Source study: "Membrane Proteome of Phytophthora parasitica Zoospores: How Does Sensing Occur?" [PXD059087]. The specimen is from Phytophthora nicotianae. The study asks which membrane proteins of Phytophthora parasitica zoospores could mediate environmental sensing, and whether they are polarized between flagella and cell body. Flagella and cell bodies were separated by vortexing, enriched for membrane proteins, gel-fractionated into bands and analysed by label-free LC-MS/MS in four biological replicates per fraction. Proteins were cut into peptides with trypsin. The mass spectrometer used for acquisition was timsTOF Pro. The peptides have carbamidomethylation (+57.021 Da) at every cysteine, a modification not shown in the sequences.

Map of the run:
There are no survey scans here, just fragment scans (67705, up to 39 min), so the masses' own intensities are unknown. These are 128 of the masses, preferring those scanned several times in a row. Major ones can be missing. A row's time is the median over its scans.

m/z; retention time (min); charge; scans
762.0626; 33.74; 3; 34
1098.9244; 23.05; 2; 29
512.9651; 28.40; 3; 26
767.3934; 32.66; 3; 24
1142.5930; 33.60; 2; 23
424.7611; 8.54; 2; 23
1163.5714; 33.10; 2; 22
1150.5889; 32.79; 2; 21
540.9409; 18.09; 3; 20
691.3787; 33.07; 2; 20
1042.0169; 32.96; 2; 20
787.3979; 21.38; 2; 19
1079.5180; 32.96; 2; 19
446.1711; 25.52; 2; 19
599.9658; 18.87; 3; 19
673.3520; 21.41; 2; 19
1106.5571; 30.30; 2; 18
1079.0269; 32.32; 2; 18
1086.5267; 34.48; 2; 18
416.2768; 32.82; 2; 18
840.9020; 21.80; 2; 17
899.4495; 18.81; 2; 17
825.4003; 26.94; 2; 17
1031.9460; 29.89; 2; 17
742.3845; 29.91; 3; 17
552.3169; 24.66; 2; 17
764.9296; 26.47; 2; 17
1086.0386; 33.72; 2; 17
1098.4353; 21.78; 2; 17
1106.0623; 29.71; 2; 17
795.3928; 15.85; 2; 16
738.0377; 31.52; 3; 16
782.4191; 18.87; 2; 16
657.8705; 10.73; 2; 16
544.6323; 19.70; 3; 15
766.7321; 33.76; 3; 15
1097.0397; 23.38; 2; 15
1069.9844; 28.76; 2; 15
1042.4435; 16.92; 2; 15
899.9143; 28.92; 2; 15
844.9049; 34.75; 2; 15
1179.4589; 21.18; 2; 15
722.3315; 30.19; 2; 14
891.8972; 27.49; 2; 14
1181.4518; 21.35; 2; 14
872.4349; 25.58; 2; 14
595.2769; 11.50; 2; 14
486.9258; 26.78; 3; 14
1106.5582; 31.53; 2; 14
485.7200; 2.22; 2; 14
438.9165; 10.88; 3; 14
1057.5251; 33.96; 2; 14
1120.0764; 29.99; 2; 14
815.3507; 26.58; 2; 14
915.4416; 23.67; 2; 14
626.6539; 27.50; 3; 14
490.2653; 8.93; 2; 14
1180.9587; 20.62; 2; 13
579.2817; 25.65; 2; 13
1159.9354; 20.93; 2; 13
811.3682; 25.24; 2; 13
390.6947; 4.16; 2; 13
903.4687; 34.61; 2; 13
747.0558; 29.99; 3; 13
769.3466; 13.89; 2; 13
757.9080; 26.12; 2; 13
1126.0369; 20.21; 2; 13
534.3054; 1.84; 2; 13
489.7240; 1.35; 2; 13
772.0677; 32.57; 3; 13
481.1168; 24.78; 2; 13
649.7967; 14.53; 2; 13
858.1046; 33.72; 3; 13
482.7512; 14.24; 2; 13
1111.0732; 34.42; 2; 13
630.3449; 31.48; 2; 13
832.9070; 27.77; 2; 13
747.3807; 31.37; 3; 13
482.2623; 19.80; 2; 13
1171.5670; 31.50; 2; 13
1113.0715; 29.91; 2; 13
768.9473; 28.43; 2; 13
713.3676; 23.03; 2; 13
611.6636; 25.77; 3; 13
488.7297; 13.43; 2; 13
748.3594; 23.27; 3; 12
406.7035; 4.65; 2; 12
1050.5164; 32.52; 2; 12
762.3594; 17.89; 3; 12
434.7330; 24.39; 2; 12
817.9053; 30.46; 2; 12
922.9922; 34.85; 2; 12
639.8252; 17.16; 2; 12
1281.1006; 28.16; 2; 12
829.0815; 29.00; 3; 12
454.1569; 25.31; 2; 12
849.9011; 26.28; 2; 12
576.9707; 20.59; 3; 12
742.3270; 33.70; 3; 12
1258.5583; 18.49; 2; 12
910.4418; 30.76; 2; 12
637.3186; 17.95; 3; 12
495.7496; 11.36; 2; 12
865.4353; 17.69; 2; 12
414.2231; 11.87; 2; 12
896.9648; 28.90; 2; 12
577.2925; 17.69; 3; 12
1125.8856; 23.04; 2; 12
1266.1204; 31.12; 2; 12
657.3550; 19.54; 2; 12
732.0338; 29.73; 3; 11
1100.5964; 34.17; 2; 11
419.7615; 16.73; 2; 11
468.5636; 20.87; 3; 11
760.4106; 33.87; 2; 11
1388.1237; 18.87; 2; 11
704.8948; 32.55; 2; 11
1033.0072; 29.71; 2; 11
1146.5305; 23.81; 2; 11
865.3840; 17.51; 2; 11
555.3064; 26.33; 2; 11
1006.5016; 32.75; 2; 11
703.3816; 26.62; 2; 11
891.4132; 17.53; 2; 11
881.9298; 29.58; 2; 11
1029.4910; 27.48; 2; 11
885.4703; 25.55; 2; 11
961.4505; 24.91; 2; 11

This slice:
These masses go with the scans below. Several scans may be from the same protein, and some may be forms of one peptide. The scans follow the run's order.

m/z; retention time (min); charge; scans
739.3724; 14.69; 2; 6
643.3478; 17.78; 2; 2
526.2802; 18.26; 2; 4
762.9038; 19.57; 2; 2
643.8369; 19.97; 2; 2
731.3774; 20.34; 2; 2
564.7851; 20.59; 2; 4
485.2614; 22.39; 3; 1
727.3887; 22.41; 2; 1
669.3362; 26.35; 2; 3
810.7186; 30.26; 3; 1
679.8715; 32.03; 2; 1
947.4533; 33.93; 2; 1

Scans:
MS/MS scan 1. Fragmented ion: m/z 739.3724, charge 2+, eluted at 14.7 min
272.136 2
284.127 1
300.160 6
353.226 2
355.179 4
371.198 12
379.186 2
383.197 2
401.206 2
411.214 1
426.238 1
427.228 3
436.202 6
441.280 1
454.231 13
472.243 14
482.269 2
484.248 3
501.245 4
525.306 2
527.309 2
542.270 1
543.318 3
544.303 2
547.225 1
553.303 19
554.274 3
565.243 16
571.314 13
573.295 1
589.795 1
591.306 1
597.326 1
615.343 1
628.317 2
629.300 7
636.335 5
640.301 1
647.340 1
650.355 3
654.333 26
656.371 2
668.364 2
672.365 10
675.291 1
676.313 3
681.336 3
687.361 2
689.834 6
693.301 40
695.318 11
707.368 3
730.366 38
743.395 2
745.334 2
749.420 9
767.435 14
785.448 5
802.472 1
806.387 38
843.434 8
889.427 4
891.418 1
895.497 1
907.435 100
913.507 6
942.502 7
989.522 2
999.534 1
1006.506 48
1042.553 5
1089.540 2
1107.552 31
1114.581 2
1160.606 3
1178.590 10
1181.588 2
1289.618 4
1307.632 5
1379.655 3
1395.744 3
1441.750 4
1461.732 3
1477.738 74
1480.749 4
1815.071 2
Peak identities: 436.202 is y4, 565.243 is y5, 693.301 is y6, 806.387 is y7, 907.435 is y8, 1006.506 is y9, 1107.552 is y10, 554.274 is y10^2, 1178.590 is y11, 589.795 is y11^2, 1307.632 is y12, 654.333 is y12^2, 689.834 is y13^2, 300.160 is b3, 371.198 is b4, 472.243 is b5, 571.314 is b6, 672.365 is b7, 785.448 is b8, 913.507 is b9, 1042.553 is b10, 501.245 is y5-CH4SO, 547.225 is y5-H2O, 629.300 is y6-CH4SO, 675.291 is y6-H2O, 843.434 is y8-CH4SO, 889.427 is y8-H2O, 942.502 is y9-CH4SO, 1089.540 is y10-H2O, 1289.618 is y12-H2O, 681.336 is y13-NH3^2, 454.231 is b5-H2O, 553.303 is b6-H2O, 767.435 is b8-H2O, 895.497 is b9-H2O, 543.318 is a6, 730.366 is prec-H2O^2, 1477.738 is prec, 401.206 is EATV internal
Candidate peptides:
- VAEATVTIQEGM(+15.99)GR (prob. 99%)
Source protein: ABC transporter B family member 11 (L916_11492, W2IT39)

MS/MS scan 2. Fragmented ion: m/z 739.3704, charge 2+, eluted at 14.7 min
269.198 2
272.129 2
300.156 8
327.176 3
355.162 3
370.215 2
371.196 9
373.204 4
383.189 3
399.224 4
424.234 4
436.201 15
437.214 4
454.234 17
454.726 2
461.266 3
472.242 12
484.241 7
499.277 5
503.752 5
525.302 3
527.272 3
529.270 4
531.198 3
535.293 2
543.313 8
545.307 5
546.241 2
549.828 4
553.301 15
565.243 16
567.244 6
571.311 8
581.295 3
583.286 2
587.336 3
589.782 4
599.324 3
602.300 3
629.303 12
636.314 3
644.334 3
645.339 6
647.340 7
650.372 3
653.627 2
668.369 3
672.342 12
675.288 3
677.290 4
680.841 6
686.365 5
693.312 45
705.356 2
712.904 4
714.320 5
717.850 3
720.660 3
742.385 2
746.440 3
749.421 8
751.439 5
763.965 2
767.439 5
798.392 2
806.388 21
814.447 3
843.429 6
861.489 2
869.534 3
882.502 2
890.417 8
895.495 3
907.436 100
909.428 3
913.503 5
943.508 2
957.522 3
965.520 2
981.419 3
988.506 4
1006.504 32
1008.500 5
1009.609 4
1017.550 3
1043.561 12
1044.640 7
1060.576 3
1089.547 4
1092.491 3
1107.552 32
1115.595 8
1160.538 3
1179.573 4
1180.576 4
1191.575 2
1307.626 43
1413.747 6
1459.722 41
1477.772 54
Same precursor as scan 1 and at about the same time. Recurring here: that scan's b9, y4, y5, y7, y8, y9, y10 and y12.
Peak identities: 436.201 is y4, 565.243 is y5, 806.388 is y7, 907.436 is y8, 1006.504 is y9, 503.752 is y9^2, 1107.552 is y10, 1307.626 is y12, 300.156 is b3, 371.196 is b4, 472.242 is b5, 571.311 is b6, 913.503 is b9, 629.303 is y6-CH4SO, 675.288 is y6-H2O, 742.385 is y7-CH4SO, 890.417 is y8-NH3, 1089.547 is y10-H2O, 680.841 is y13-H2O^2, 454.234 is b5-H2O, 553.301 is b6-H2O, 767.439 is b8-H2O, 895.495 is b9-H2O, 543.313 is a6
Candidate peptides:
- VAEATVTIQEGM(+15.99)GR (prob. 99%)
Source protein: ABC transporter B family member 11 (L916_11492, W2IT39)

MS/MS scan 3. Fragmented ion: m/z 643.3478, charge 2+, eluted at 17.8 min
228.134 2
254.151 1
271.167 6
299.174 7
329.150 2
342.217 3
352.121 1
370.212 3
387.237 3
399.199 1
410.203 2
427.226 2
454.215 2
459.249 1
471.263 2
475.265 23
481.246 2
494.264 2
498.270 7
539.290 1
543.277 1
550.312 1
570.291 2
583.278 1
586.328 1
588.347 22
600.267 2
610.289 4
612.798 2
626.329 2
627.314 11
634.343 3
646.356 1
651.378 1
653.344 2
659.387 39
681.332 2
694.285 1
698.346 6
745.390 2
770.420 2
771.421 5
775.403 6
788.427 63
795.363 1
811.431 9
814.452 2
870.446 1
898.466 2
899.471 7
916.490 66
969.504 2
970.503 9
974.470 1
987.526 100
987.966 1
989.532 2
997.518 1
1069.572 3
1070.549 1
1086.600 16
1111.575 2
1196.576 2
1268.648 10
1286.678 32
Peak identities: 475.265 is y4, 588.347 is y5, 659.387 is y6, 788.427 is y7, 916.490 is y8, 987.526 is y9, 494.264 is y9^2, 1086.600 is y10, 299.174 is b4, 370.212 is b5, 498.270 is b6, 627.314 is b7, 698.346 is b8, 811.431 is b9, 898.466 is b10, 1111.575 is b12, 770.420 is y7-H2O, 899.471 is y8-NH3, 969.504 is y9-H2O, 970.503 is y9-NH3, 1069.572 is y10-NH3, 481.246 is b6-NH3, 610.289 is b7-NH3, 681.332 is b8-NH3, 342.217 is a5, 634.343 is prec-H2O^2, 228.134 is GAV internal, 329.150 is AQE internal
Candidate peptides:
- AGAVAQEALSNVR (prob. 99%)
Source protein: ABC transporter B family member 11 (L916_11492, W2IT39)

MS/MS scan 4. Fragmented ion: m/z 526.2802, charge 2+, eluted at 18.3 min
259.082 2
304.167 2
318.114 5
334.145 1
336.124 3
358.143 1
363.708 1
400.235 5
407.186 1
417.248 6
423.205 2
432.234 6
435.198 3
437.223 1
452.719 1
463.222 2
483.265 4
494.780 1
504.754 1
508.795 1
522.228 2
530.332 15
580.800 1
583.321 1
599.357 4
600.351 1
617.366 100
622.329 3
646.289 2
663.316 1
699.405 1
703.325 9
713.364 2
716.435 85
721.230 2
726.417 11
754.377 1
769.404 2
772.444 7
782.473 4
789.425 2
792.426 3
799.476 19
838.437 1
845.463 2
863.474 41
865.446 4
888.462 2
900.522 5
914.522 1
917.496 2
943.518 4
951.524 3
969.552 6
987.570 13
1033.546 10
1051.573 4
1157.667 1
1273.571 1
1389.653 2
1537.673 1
Peak identities: 304.167 is y2, 417.248 is y3, 530.332 is y4, 617.366 is y5, 716.435 is y6, 863.474 is y7, 432.234 is y7^2, 336.124 is b3, 435.198 is b4, 522.228 is b5, 599.357 is y5-H2O, 699.405 is y6-NH3, 799.476 is y7-CH4SO, 845.463 is y7-H2O, 900.522 is y8-CH4SO, 318.114 is b3-H2O, 334.145 is M(+15.99)VS internal
Candidate peptides:
- STM(+15.99)VSLLER (prob. 99%)
Source protein: ABC transporter B family member 11 (L916_11492, W2IT39)

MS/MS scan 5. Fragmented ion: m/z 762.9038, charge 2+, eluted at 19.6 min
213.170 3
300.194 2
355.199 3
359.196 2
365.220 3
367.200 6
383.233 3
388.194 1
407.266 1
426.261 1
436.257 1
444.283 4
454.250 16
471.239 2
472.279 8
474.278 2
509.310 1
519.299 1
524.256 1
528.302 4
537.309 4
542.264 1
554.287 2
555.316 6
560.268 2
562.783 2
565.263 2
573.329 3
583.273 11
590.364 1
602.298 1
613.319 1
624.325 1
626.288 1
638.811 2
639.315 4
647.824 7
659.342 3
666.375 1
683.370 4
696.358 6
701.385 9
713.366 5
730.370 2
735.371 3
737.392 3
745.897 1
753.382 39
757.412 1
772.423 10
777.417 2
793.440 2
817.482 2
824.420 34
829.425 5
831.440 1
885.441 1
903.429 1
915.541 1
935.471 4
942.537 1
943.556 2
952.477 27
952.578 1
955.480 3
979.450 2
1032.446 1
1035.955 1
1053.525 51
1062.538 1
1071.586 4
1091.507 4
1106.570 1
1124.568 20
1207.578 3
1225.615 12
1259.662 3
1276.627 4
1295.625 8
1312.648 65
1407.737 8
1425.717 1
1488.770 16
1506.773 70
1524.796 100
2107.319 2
Peak identities: 367.200 is y3, 583.273 is y5, 696.358 is y6, 753.382 is y7, 824.420 is y8, 952.477 is y9, 1053.525 is y10, 1124.568 is y11, 562.783 is y11^2, 1225.615 is y12, 613.319 is y12^2, 1312.648 is y13, 1425.717 is y14, 713.366 is y14^2, 300.194 is b3, 472.279 is b5, 573.329 is b6, 701.385 is b7, 772.423 is b8, 942.537 is b10, 1071.586 is b11, 565.263 is y5-H2O, 735.371 is y7-H2O, 1106.570 is y11-H2O, 1295.625 is y13-NH3, 647.824 is y13-H2O^2, 1407.737 is y14-H2O, 383.233 is b4-H2O, 555.316 is b6-H2O, 683.370 is b7-H2O, 444.283 is a5, 1524.796 is prec
Candidate peptides:
- VLSTATQAGLESYGK (prob. 99%)
Source protein: ABC transporter B family member 11 (L916_11492, W2IT39)

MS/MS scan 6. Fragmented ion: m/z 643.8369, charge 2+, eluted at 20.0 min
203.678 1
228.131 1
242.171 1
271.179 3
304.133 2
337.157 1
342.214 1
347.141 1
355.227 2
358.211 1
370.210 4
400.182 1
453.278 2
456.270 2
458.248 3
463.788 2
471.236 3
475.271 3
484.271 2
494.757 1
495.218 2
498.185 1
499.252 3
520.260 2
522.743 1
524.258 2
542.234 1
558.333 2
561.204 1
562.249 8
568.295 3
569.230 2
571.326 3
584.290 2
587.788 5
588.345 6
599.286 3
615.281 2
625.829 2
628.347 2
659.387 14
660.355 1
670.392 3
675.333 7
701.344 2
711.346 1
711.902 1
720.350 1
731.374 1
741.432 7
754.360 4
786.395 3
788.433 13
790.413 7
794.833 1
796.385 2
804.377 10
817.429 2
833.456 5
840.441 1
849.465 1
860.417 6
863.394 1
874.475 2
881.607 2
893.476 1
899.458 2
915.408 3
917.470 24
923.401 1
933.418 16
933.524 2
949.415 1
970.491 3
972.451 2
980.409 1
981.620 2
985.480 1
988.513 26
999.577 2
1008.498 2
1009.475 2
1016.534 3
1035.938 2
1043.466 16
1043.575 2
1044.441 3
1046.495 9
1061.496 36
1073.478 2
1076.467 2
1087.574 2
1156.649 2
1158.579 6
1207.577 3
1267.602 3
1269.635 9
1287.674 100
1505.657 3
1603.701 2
Against scan 3, this peptide measures about 0.98 Da heavier. Recurring here: that scan's b5, y4, y5, y6 and y7. Shifted by that mass, divided by the ion's charge: that scan's b6 to 499.252, b10 to 899.458, y8 to 917.470, y9 to 988.513, y9^2 to 494.757.
Peak identities: 475.271 is y4, 588.345 is y5, 659.387 is y6, 788.433 is y7, 917.470 is y8, 988.513 is y9, 494.757 is y9^2, 1087.574 is y10, 370.210 is b5, 499.252 is b6, 899.458 is b10, 571.326 is y5-NH3, 970.491 is y9-H2O, 342.214 is a5
Candidate peptides:
- AGAVAQ(+0.98)EALSNVR (prob. 99%)
Source protein: ABC transporter B family member 11 (L916_11492, W2IT39)

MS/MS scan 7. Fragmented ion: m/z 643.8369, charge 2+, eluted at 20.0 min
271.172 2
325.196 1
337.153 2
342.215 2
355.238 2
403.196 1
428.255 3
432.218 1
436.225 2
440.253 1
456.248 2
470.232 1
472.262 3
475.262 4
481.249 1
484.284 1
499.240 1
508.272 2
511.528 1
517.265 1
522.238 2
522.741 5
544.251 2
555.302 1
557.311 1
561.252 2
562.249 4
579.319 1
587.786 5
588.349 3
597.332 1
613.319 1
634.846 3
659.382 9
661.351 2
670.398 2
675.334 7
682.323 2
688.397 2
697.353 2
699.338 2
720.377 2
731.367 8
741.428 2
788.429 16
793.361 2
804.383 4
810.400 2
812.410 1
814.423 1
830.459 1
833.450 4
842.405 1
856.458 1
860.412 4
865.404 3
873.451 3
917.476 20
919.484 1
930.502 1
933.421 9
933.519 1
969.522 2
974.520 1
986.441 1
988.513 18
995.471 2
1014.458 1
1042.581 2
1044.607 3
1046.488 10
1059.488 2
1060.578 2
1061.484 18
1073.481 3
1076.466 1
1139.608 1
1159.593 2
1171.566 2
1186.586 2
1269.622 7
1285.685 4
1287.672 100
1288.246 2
The same precursor as scan 6 and at about the same time. The peaks in common include that scan's y4, y5, y6, y7, y8 and y9.
Peak identities: 475.262 is y4, 588.349 is y5, 659.382 is y6, 788.429 is y7, 917.476 is y8, 988.513 is y9, 699.338 is b8, 812.410 is b9, 481.249 is b6-H2O, 995.471 is b11-H2O
Candidate peptides:
- AGAVAQ(+0.98)EALSNVR (prob. 99%)
Source protein: ABC transporter B family member 11 (L916_11492, W2IT39)

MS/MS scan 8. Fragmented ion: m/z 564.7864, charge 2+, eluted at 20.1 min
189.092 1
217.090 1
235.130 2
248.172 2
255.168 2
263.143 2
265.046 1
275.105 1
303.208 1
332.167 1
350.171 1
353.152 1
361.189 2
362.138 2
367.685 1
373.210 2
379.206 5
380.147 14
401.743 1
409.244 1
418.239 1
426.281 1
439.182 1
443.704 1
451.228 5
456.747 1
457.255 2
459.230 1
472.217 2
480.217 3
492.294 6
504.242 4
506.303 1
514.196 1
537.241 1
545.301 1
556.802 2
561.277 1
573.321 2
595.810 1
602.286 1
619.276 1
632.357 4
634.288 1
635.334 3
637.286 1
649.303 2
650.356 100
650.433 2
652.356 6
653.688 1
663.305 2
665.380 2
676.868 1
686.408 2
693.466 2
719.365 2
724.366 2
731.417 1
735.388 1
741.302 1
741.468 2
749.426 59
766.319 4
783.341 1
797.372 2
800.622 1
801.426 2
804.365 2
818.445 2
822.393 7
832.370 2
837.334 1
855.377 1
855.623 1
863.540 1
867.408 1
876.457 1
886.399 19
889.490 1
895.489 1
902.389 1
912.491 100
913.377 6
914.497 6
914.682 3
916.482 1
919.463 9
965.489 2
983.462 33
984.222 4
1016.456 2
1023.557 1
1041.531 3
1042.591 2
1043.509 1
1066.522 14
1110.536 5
Peak identities: 379.206 is y3, 492.294 is y4, 650.356 is y6, 749.426 is y7, 912.491 is y8, 456.747 is y8^2, 1041.531 is y9, 380.147 is b3, 637.286 is b6, 361.189 is y3-H2O, 731.417 is y7-H2O, 362.138 is b3-H2O, 619.276 is b6-H2O, 350.171 is YVS internal
Candidate peptides:
- SEYVSAIMTK (prob. 99%)
Source protein: ABC transporter B family member 11 (L916_11492, W2IT39)

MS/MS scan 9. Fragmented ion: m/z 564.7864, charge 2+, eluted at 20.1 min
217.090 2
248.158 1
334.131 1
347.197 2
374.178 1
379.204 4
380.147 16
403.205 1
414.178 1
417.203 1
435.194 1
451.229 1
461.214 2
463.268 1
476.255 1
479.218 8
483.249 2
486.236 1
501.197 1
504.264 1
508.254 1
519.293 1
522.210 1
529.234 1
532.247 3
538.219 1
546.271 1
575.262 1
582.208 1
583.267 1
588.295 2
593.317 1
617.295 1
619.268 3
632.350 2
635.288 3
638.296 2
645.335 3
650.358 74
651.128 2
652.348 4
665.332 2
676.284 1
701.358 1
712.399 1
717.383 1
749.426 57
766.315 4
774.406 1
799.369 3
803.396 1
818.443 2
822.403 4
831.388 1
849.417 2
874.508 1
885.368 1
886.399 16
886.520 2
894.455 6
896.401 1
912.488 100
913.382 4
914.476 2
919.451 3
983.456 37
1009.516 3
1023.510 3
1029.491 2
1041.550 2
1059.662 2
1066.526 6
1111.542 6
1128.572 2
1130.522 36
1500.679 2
Same precursor as scan 8 and at about the same time. Shared peaks include scan 8's b3, y3, y6, y7 and y8.
Peak identities: 248.158 is y2, 379.204 is y3, 650.358 is y6, 749.426 is y7, 912.488 is y8, 380.147 is b3, 479.218 is b4, 632.350 is y6-H2O, 1023.510 is y9-H2O, 619.268 is b6-H2O, 1128.572 is prec, 403.205 is SAIM internal
Candidate peptides:
- SEYVSAIMTK (prob. 99%)
Source protein: ABC transporter B family member 11 (L916_11492, W2IT39)
Likely interfering peptide: FPSFM(+15.99)SAEAK, 2+, precursor 565.77. Ions: 347.197 is y3, 799.369 is y7, 886.399 is y8, 913.382 is b8, 983.456 is y9

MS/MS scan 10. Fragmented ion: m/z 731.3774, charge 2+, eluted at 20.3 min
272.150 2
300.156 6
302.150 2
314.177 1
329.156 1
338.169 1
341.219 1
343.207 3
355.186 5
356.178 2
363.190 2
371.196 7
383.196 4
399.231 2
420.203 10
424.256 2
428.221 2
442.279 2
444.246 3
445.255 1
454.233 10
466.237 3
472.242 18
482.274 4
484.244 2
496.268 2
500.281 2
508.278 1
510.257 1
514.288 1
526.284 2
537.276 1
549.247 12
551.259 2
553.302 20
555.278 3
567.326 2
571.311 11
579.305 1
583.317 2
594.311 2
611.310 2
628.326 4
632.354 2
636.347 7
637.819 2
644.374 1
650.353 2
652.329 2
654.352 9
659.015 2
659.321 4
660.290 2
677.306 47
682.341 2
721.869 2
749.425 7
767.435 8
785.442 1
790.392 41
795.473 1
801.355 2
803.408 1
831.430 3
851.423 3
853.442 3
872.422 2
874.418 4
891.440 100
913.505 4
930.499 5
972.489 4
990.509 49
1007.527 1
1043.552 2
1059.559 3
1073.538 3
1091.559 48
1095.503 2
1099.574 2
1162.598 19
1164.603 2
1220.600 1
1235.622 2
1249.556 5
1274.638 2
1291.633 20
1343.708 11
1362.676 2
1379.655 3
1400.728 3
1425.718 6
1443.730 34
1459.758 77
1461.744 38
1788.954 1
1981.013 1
Against scan 2, the neutral mass is about 15.99 Da lighter. The peaks in common include scan 2's b3, b4, b5, b6 and b9. Shifted by that mass: that scan's y5 to 549.247, y7 to 790.392, y8 to 891.440, y9 to 990.509, y10 to 1091.559.
Peak identities: 420.203 is y4, 549.247 is y5, 677.306 is y6, 790.392 is y7, 891.440 is y8, 990.509 is y9, 1091.559 is y10, 1162.598 is y11, 1291.633 is y12, 1362.676 is y13, 300.156 is b3, 371.196 is b4, 472.242 is b5, 571.311 is b6, 785.442 is b8, 913.505 is b9, 1099.574 is b11, 874.418 is y8-NH3, 972.489 is y9-H2O, 1073.538 is y10-H2O, 537.276 is y10-H2O^2, 454.233 is b5-H2O, 553.302 is b6-H2O, 654.352 is b7-H2O, 767.435 is b8-H2O, 444.246 is a5, 1461.744 is prec
Candidate peptides:
- VAEATVTIQEGMGR (prob. 99%)
Source protein: ABC transporter B family member 11 (L916_11492, W2IT39)

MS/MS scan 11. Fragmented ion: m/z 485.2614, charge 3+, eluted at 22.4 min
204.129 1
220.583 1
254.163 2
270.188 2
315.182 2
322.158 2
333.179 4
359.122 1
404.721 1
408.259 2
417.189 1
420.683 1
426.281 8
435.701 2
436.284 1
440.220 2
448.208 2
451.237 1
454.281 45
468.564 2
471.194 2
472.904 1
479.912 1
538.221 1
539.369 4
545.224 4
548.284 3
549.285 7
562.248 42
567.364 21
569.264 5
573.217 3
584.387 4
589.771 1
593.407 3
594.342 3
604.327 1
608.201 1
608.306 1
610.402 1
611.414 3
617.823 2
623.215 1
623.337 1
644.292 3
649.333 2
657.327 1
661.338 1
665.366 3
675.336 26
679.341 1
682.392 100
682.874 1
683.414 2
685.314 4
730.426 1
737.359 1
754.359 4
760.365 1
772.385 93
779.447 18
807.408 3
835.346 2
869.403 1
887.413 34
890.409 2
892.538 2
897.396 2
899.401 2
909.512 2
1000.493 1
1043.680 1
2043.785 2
Peak identities: 333.179 is y3, 448.208 is y4, 562.248 is y5, 675.336 is y6, 772.385 is y7, 887.413 is y8, 1000.493 is y9, 649.333 is y12^2, 254.163 is b2, 454.281 is b4, 567.364 is b5, 682.392 is b6, 779.447 is b7, 892.538 is b8, 545.224 is y5-NH3, 657.327 is y6-H2O, 869.403 is y8-H2O, 435.701 is y8-NH3^2, 548.284 is y10-H2O^2, 665.366 is b6-NH3, 539.369 is a5, 359.122 is NDE internal, 440.220 is DPLN internal, 569.264 is PLNDE internal
Candidate peptides:
- RPSLIDPLNDEGK (prob. 99%)
Source protein: ABC transporter B family member 11 (L916_11492, W2IT39)

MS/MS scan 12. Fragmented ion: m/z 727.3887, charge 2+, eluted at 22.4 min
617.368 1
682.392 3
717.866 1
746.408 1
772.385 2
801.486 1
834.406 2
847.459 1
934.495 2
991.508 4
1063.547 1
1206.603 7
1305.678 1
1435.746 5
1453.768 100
Peak identities: 772.385 is y7, 682.392 is b6, 1453.768 is prec
Candidate peptides:
- RPSLIDPLNDEGK (prob. 60%)
Source protein: ABC transporter B family member 11 (L916_11492, W2IT39), if the peptide is right

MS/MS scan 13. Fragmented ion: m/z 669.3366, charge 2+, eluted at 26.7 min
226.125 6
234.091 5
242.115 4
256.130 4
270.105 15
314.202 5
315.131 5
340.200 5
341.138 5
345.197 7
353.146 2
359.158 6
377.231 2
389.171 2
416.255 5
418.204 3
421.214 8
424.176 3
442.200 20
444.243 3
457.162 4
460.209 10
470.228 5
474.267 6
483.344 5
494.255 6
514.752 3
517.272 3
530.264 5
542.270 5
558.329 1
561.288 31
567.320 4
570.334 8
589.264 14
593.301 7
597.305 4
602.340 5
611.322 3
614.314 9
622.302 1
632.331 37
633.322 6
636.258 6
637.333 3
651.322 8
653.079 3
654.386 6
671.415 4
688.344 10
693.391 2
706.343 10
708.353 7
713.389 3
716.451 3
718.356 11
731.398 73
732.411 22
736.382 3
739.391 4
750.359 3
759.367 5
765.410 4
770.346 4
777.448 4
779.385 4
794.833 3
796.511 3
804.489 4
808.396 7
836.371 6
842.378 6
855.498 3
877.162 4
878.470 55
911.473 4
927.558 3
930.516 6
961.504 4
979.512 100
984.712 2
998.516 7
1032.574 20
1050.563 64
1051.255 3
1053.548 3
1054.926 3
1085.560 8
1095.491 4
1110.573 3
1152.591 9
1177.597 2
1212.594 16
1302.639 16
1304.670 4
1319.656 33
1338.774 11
Peak identities: 474.267 is y4, 561.288 is y5, 632.331 is y6, 731.398 is y7, 878.470 is y8, 979.512 is y9, 1050.563 is y10, 359.158 is b4, 460.209 is b5, 706.343 is b7, 614.314 is y6-H2O, 713.389 is y7-H2O, 961.504 is y9-H2O, 517.272 is y10-NH3^2, 270.105 is b3-H2O, 442.200 is b5-H2O, 589.264 is b6-H2O, 688.344 is b7-H2O, 759.367 is b8-H2O, 389.171 is ASET internal, 421.214 is TATF internal
Candidate peptides:
- (+42.01)-GSTATFVASETPK (prob. 99%)
Source protein: ABC transporter B family member 11 (L916_11492, W2IT39)

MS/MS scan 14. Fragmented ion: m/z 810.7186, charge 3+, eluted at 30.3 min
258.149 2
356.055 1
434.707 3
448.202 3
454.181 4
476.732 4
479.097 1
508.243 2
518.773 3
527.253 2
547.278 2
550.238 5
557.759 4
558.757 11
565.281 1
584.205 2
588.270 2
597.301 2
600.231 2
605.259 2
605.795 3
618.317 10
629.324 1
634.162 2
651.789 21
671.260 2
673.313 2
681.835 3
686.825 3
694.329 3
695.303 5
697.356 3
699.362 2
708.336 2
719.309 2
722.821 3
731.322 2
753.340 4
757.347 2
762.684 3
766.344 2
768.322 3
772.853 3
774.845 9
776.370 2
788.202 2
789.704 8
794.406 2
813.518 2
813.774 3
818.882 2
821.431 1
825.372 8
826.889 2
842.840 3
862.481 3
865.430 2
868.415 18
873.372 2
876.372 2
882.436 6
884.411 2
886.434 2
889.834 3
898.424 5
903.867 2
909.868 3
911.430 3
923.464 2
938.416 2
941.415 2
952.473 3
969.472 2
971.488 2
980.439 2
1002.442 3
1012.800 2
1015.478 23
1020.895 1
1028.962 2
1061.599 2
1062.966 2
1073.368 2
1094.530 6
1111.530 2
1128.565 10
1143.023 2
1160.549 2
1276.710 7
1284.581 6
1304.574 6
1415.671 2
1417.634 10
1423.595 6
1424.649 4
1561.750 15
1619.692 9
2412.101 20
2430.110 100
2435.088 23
Peak identities: 547.278 is y5, 618.317 is y6, 868.415 is y8, 434.707 is y8^2, 1015.478 is y9, 508.243 is y9^2, 1128.565 is y10, 731.322 is y13^2, 774.845 is y14^2, 527.253 is b5, 882.436 is b9, 969.472 is b10, 558.757 is b11^2, 651.789 is b13^2, 1415.671 is b14, 708.336 is b14^2, 825.372 is b16^2, 1111.530 is y10-NH3, 722.821 is y13-NH3^2, 766.344 is y14-NH3^2, 694.329 is b7-H2O, 695.303 is b7-NH3, 476.732 is b10-NH3^2, 550.238 is b11-NH3^2, 1284.581 is b13-H2O, 772.853 is b15-H2O^2, 258.149 is VAS internal
Candidate peptides:
- DKPADGQVASM(+15.99)GELFSYADGIDK (prob. 90%)
Source protein: ABC transporter B family member 11 (L916_11492, W2IT39)

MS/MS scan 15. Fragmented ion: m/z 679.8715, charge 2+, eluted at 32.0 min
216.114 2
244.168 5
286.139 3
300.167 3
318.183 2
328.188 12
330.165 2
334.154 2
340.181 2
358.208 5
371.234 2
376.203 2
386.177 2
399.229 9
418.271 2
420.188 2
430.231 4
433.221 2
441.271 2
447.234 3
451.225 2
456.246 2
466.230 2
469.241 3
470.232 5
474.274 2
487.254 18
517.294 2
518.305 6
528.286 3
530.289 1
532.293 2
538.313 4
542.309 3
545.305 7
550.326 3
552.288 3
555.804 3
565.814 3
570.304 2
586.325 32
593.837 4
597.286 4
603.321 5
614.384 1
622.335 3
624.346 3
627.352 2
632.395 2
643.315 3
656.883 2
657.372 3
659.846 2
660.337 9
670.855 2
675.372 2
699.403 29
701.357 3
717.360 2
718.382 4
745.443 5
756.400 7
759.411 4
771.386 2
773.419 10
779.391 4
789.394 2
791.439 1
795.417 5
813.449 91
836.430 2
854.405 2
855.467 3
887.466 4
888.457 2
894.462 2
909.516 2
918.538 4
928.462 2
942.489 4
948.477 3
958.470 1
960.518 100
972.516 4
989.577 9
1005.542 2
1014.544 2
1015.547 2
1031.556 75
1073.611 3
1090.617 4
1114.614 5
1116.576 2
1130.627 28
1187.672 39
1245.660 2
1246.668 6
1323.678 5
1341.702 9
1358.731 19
Peak identities: 244.168 is y2, 358.208 is y3, 487.254 is y4, 586.325 is y5, 699.403 is y6, 813.449 is y7, 960.518 is y8, 1031.556 is y9, 1130.627 is y10, 565.814 is y10^2, 1245.660 is y11, 328.188 is b3, 399.229 is b4, 660.337 is b6, 773.419 is b7, 469.241 is y4-H2O, 470.232 is y4-NH3, 942.489 is y8-H2O, 1014.544 is y9-NH3, 528.286 is b5-H2O, 643.315 is b6-NH3, 756.400 is b7-NH3, 855.467 is b8-NH3, 670.855 is prec-H2O^2, 1358.731 is prec, 286.139 is DVA internal, 318.183 is VAF internal, 456.246 is NLVE internal, 474.274 is FNLV internal, 1015.547 is y9-NH3 13C
Candidate peptides:
- LDVAFNLVENPK (prob. 99%)
Source protein: ABC transporter B family member 11 (L916_11492, W2IT39)

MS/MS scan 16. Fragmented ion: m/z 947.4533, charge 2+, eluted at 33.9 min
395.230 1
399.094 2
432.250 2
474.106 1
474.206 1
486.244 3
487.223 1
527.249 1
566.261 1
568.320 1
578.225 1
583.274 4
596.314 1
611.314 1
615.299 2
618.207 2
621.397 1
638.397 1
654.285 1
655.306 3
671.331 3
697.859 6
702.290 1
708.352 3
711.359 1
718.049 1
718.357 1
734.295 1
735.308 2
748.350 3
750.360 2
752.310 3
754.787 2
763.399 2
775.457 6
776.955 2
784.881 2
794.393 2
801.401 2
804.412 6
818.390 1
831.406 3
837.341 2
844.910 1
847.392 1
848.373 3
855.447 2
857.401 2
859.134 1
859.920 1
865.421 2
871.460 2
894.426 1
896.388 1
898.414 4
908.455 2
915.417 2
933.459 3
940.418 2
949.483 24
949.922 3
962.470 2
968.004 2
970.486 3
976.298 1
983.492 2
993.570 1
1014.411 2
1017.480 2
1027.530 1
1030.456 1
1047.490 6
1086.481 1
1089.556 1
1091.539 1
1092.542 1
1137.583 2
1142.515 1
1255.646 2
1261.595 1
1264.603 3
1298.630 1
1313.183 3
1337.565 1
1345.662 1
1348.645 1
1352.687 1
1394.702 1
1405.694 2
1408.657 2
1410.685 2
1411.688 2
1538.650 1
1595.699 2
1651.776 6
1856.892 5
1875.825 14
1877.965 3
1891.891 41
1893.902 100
Peak identities: 432.250 is y4, 804.412 is y7, 933.459 is y8, 1047.490 is y9, 1261.595 is y11, 1408.657 is y12, 1651.776 is y14, 486.244 is b4, 748.350 is b6, 847.392 is b7, 915.417 is y8-H2O, 1030.456 is y9-NH3, 615.299 is b5-H2O, 1893.902 is prec
Candidate peptides:
- EIGWFDVNEPM(+15.99)QLGSR (prob. 35%)
- EIGWFDVNDPMQLSSR (prob. 10%)
More than one sequence is compatible with the scan.
Source protein: ABC transporter B family member 11 (L916_11492, W2IT39), if the peptide is right

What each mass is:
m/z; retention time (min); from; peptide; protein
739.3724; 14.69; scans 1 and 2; VAEATVTIQEGM(+15.99)GR; ABC transporter B family member 11 (W2IT39)
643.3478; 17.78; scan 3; AGAVAQEALSNVR; ABC transporter B family member 11 (W2IT39)
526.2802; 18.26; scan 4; STM(+15.99)VSLLER; ABC transporter B family member 11 (W2IT39)
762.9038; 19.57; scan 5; VLSTATQAGLESYGK; ABC transporter B family member 11 (W2IT39)
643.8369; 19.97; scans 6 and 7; AGAVAQ(+0.98)EALSNVR; ABC transporter B family member 11 (W2IT39)
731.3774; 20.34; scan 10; VAEATVTIQEGMGR; ABC transporter B family member 11 (W2IT39)
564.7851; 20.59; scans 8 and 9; SEYVSAIMTK; ABC transporter B family member 11 (W2IT39)
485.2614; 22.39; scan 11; RPSLIDPLNDEGK; ABC transporter B family member 11 (W2IT39)
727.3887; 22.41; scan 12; RPSLIDPLNDEGK (uncertain); ABC transporter B family member 11 (W2IT39), if the peptide is right
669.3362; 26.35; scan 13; (+42.01)-GSTATFVASETPK; ABC transporter B family member 11 (W2IT39)
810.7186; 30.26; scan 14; DKPADGQVASM(+15.99)GELFSYADGIDK; ABC transporter B family member 11 (W2IT39)
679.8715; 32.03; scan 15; LDVAFNLVENPK; ABC transporter B family member 11 (W2IT39)
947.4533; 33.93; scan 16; EIGWFDVNEPM(+15.99)QLGSR (only a guess); ABC transporter B family member 11 (W2IT39), if the peptide is right

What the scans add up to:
- Scans 1, 2, 3, 4, 5, 6, 7, 8, 9, 10, 11, 13, 14 and 15: 9 peptides of ABC transporter B family member 11 (L916_11492, W2IT39). These scans cover residues 2-14, 22-33, 39-61, 143-152, 169-182, 229-256, 376-388 and 439-447 of its 1290 residues. Scans 12 and 16 may belong here too.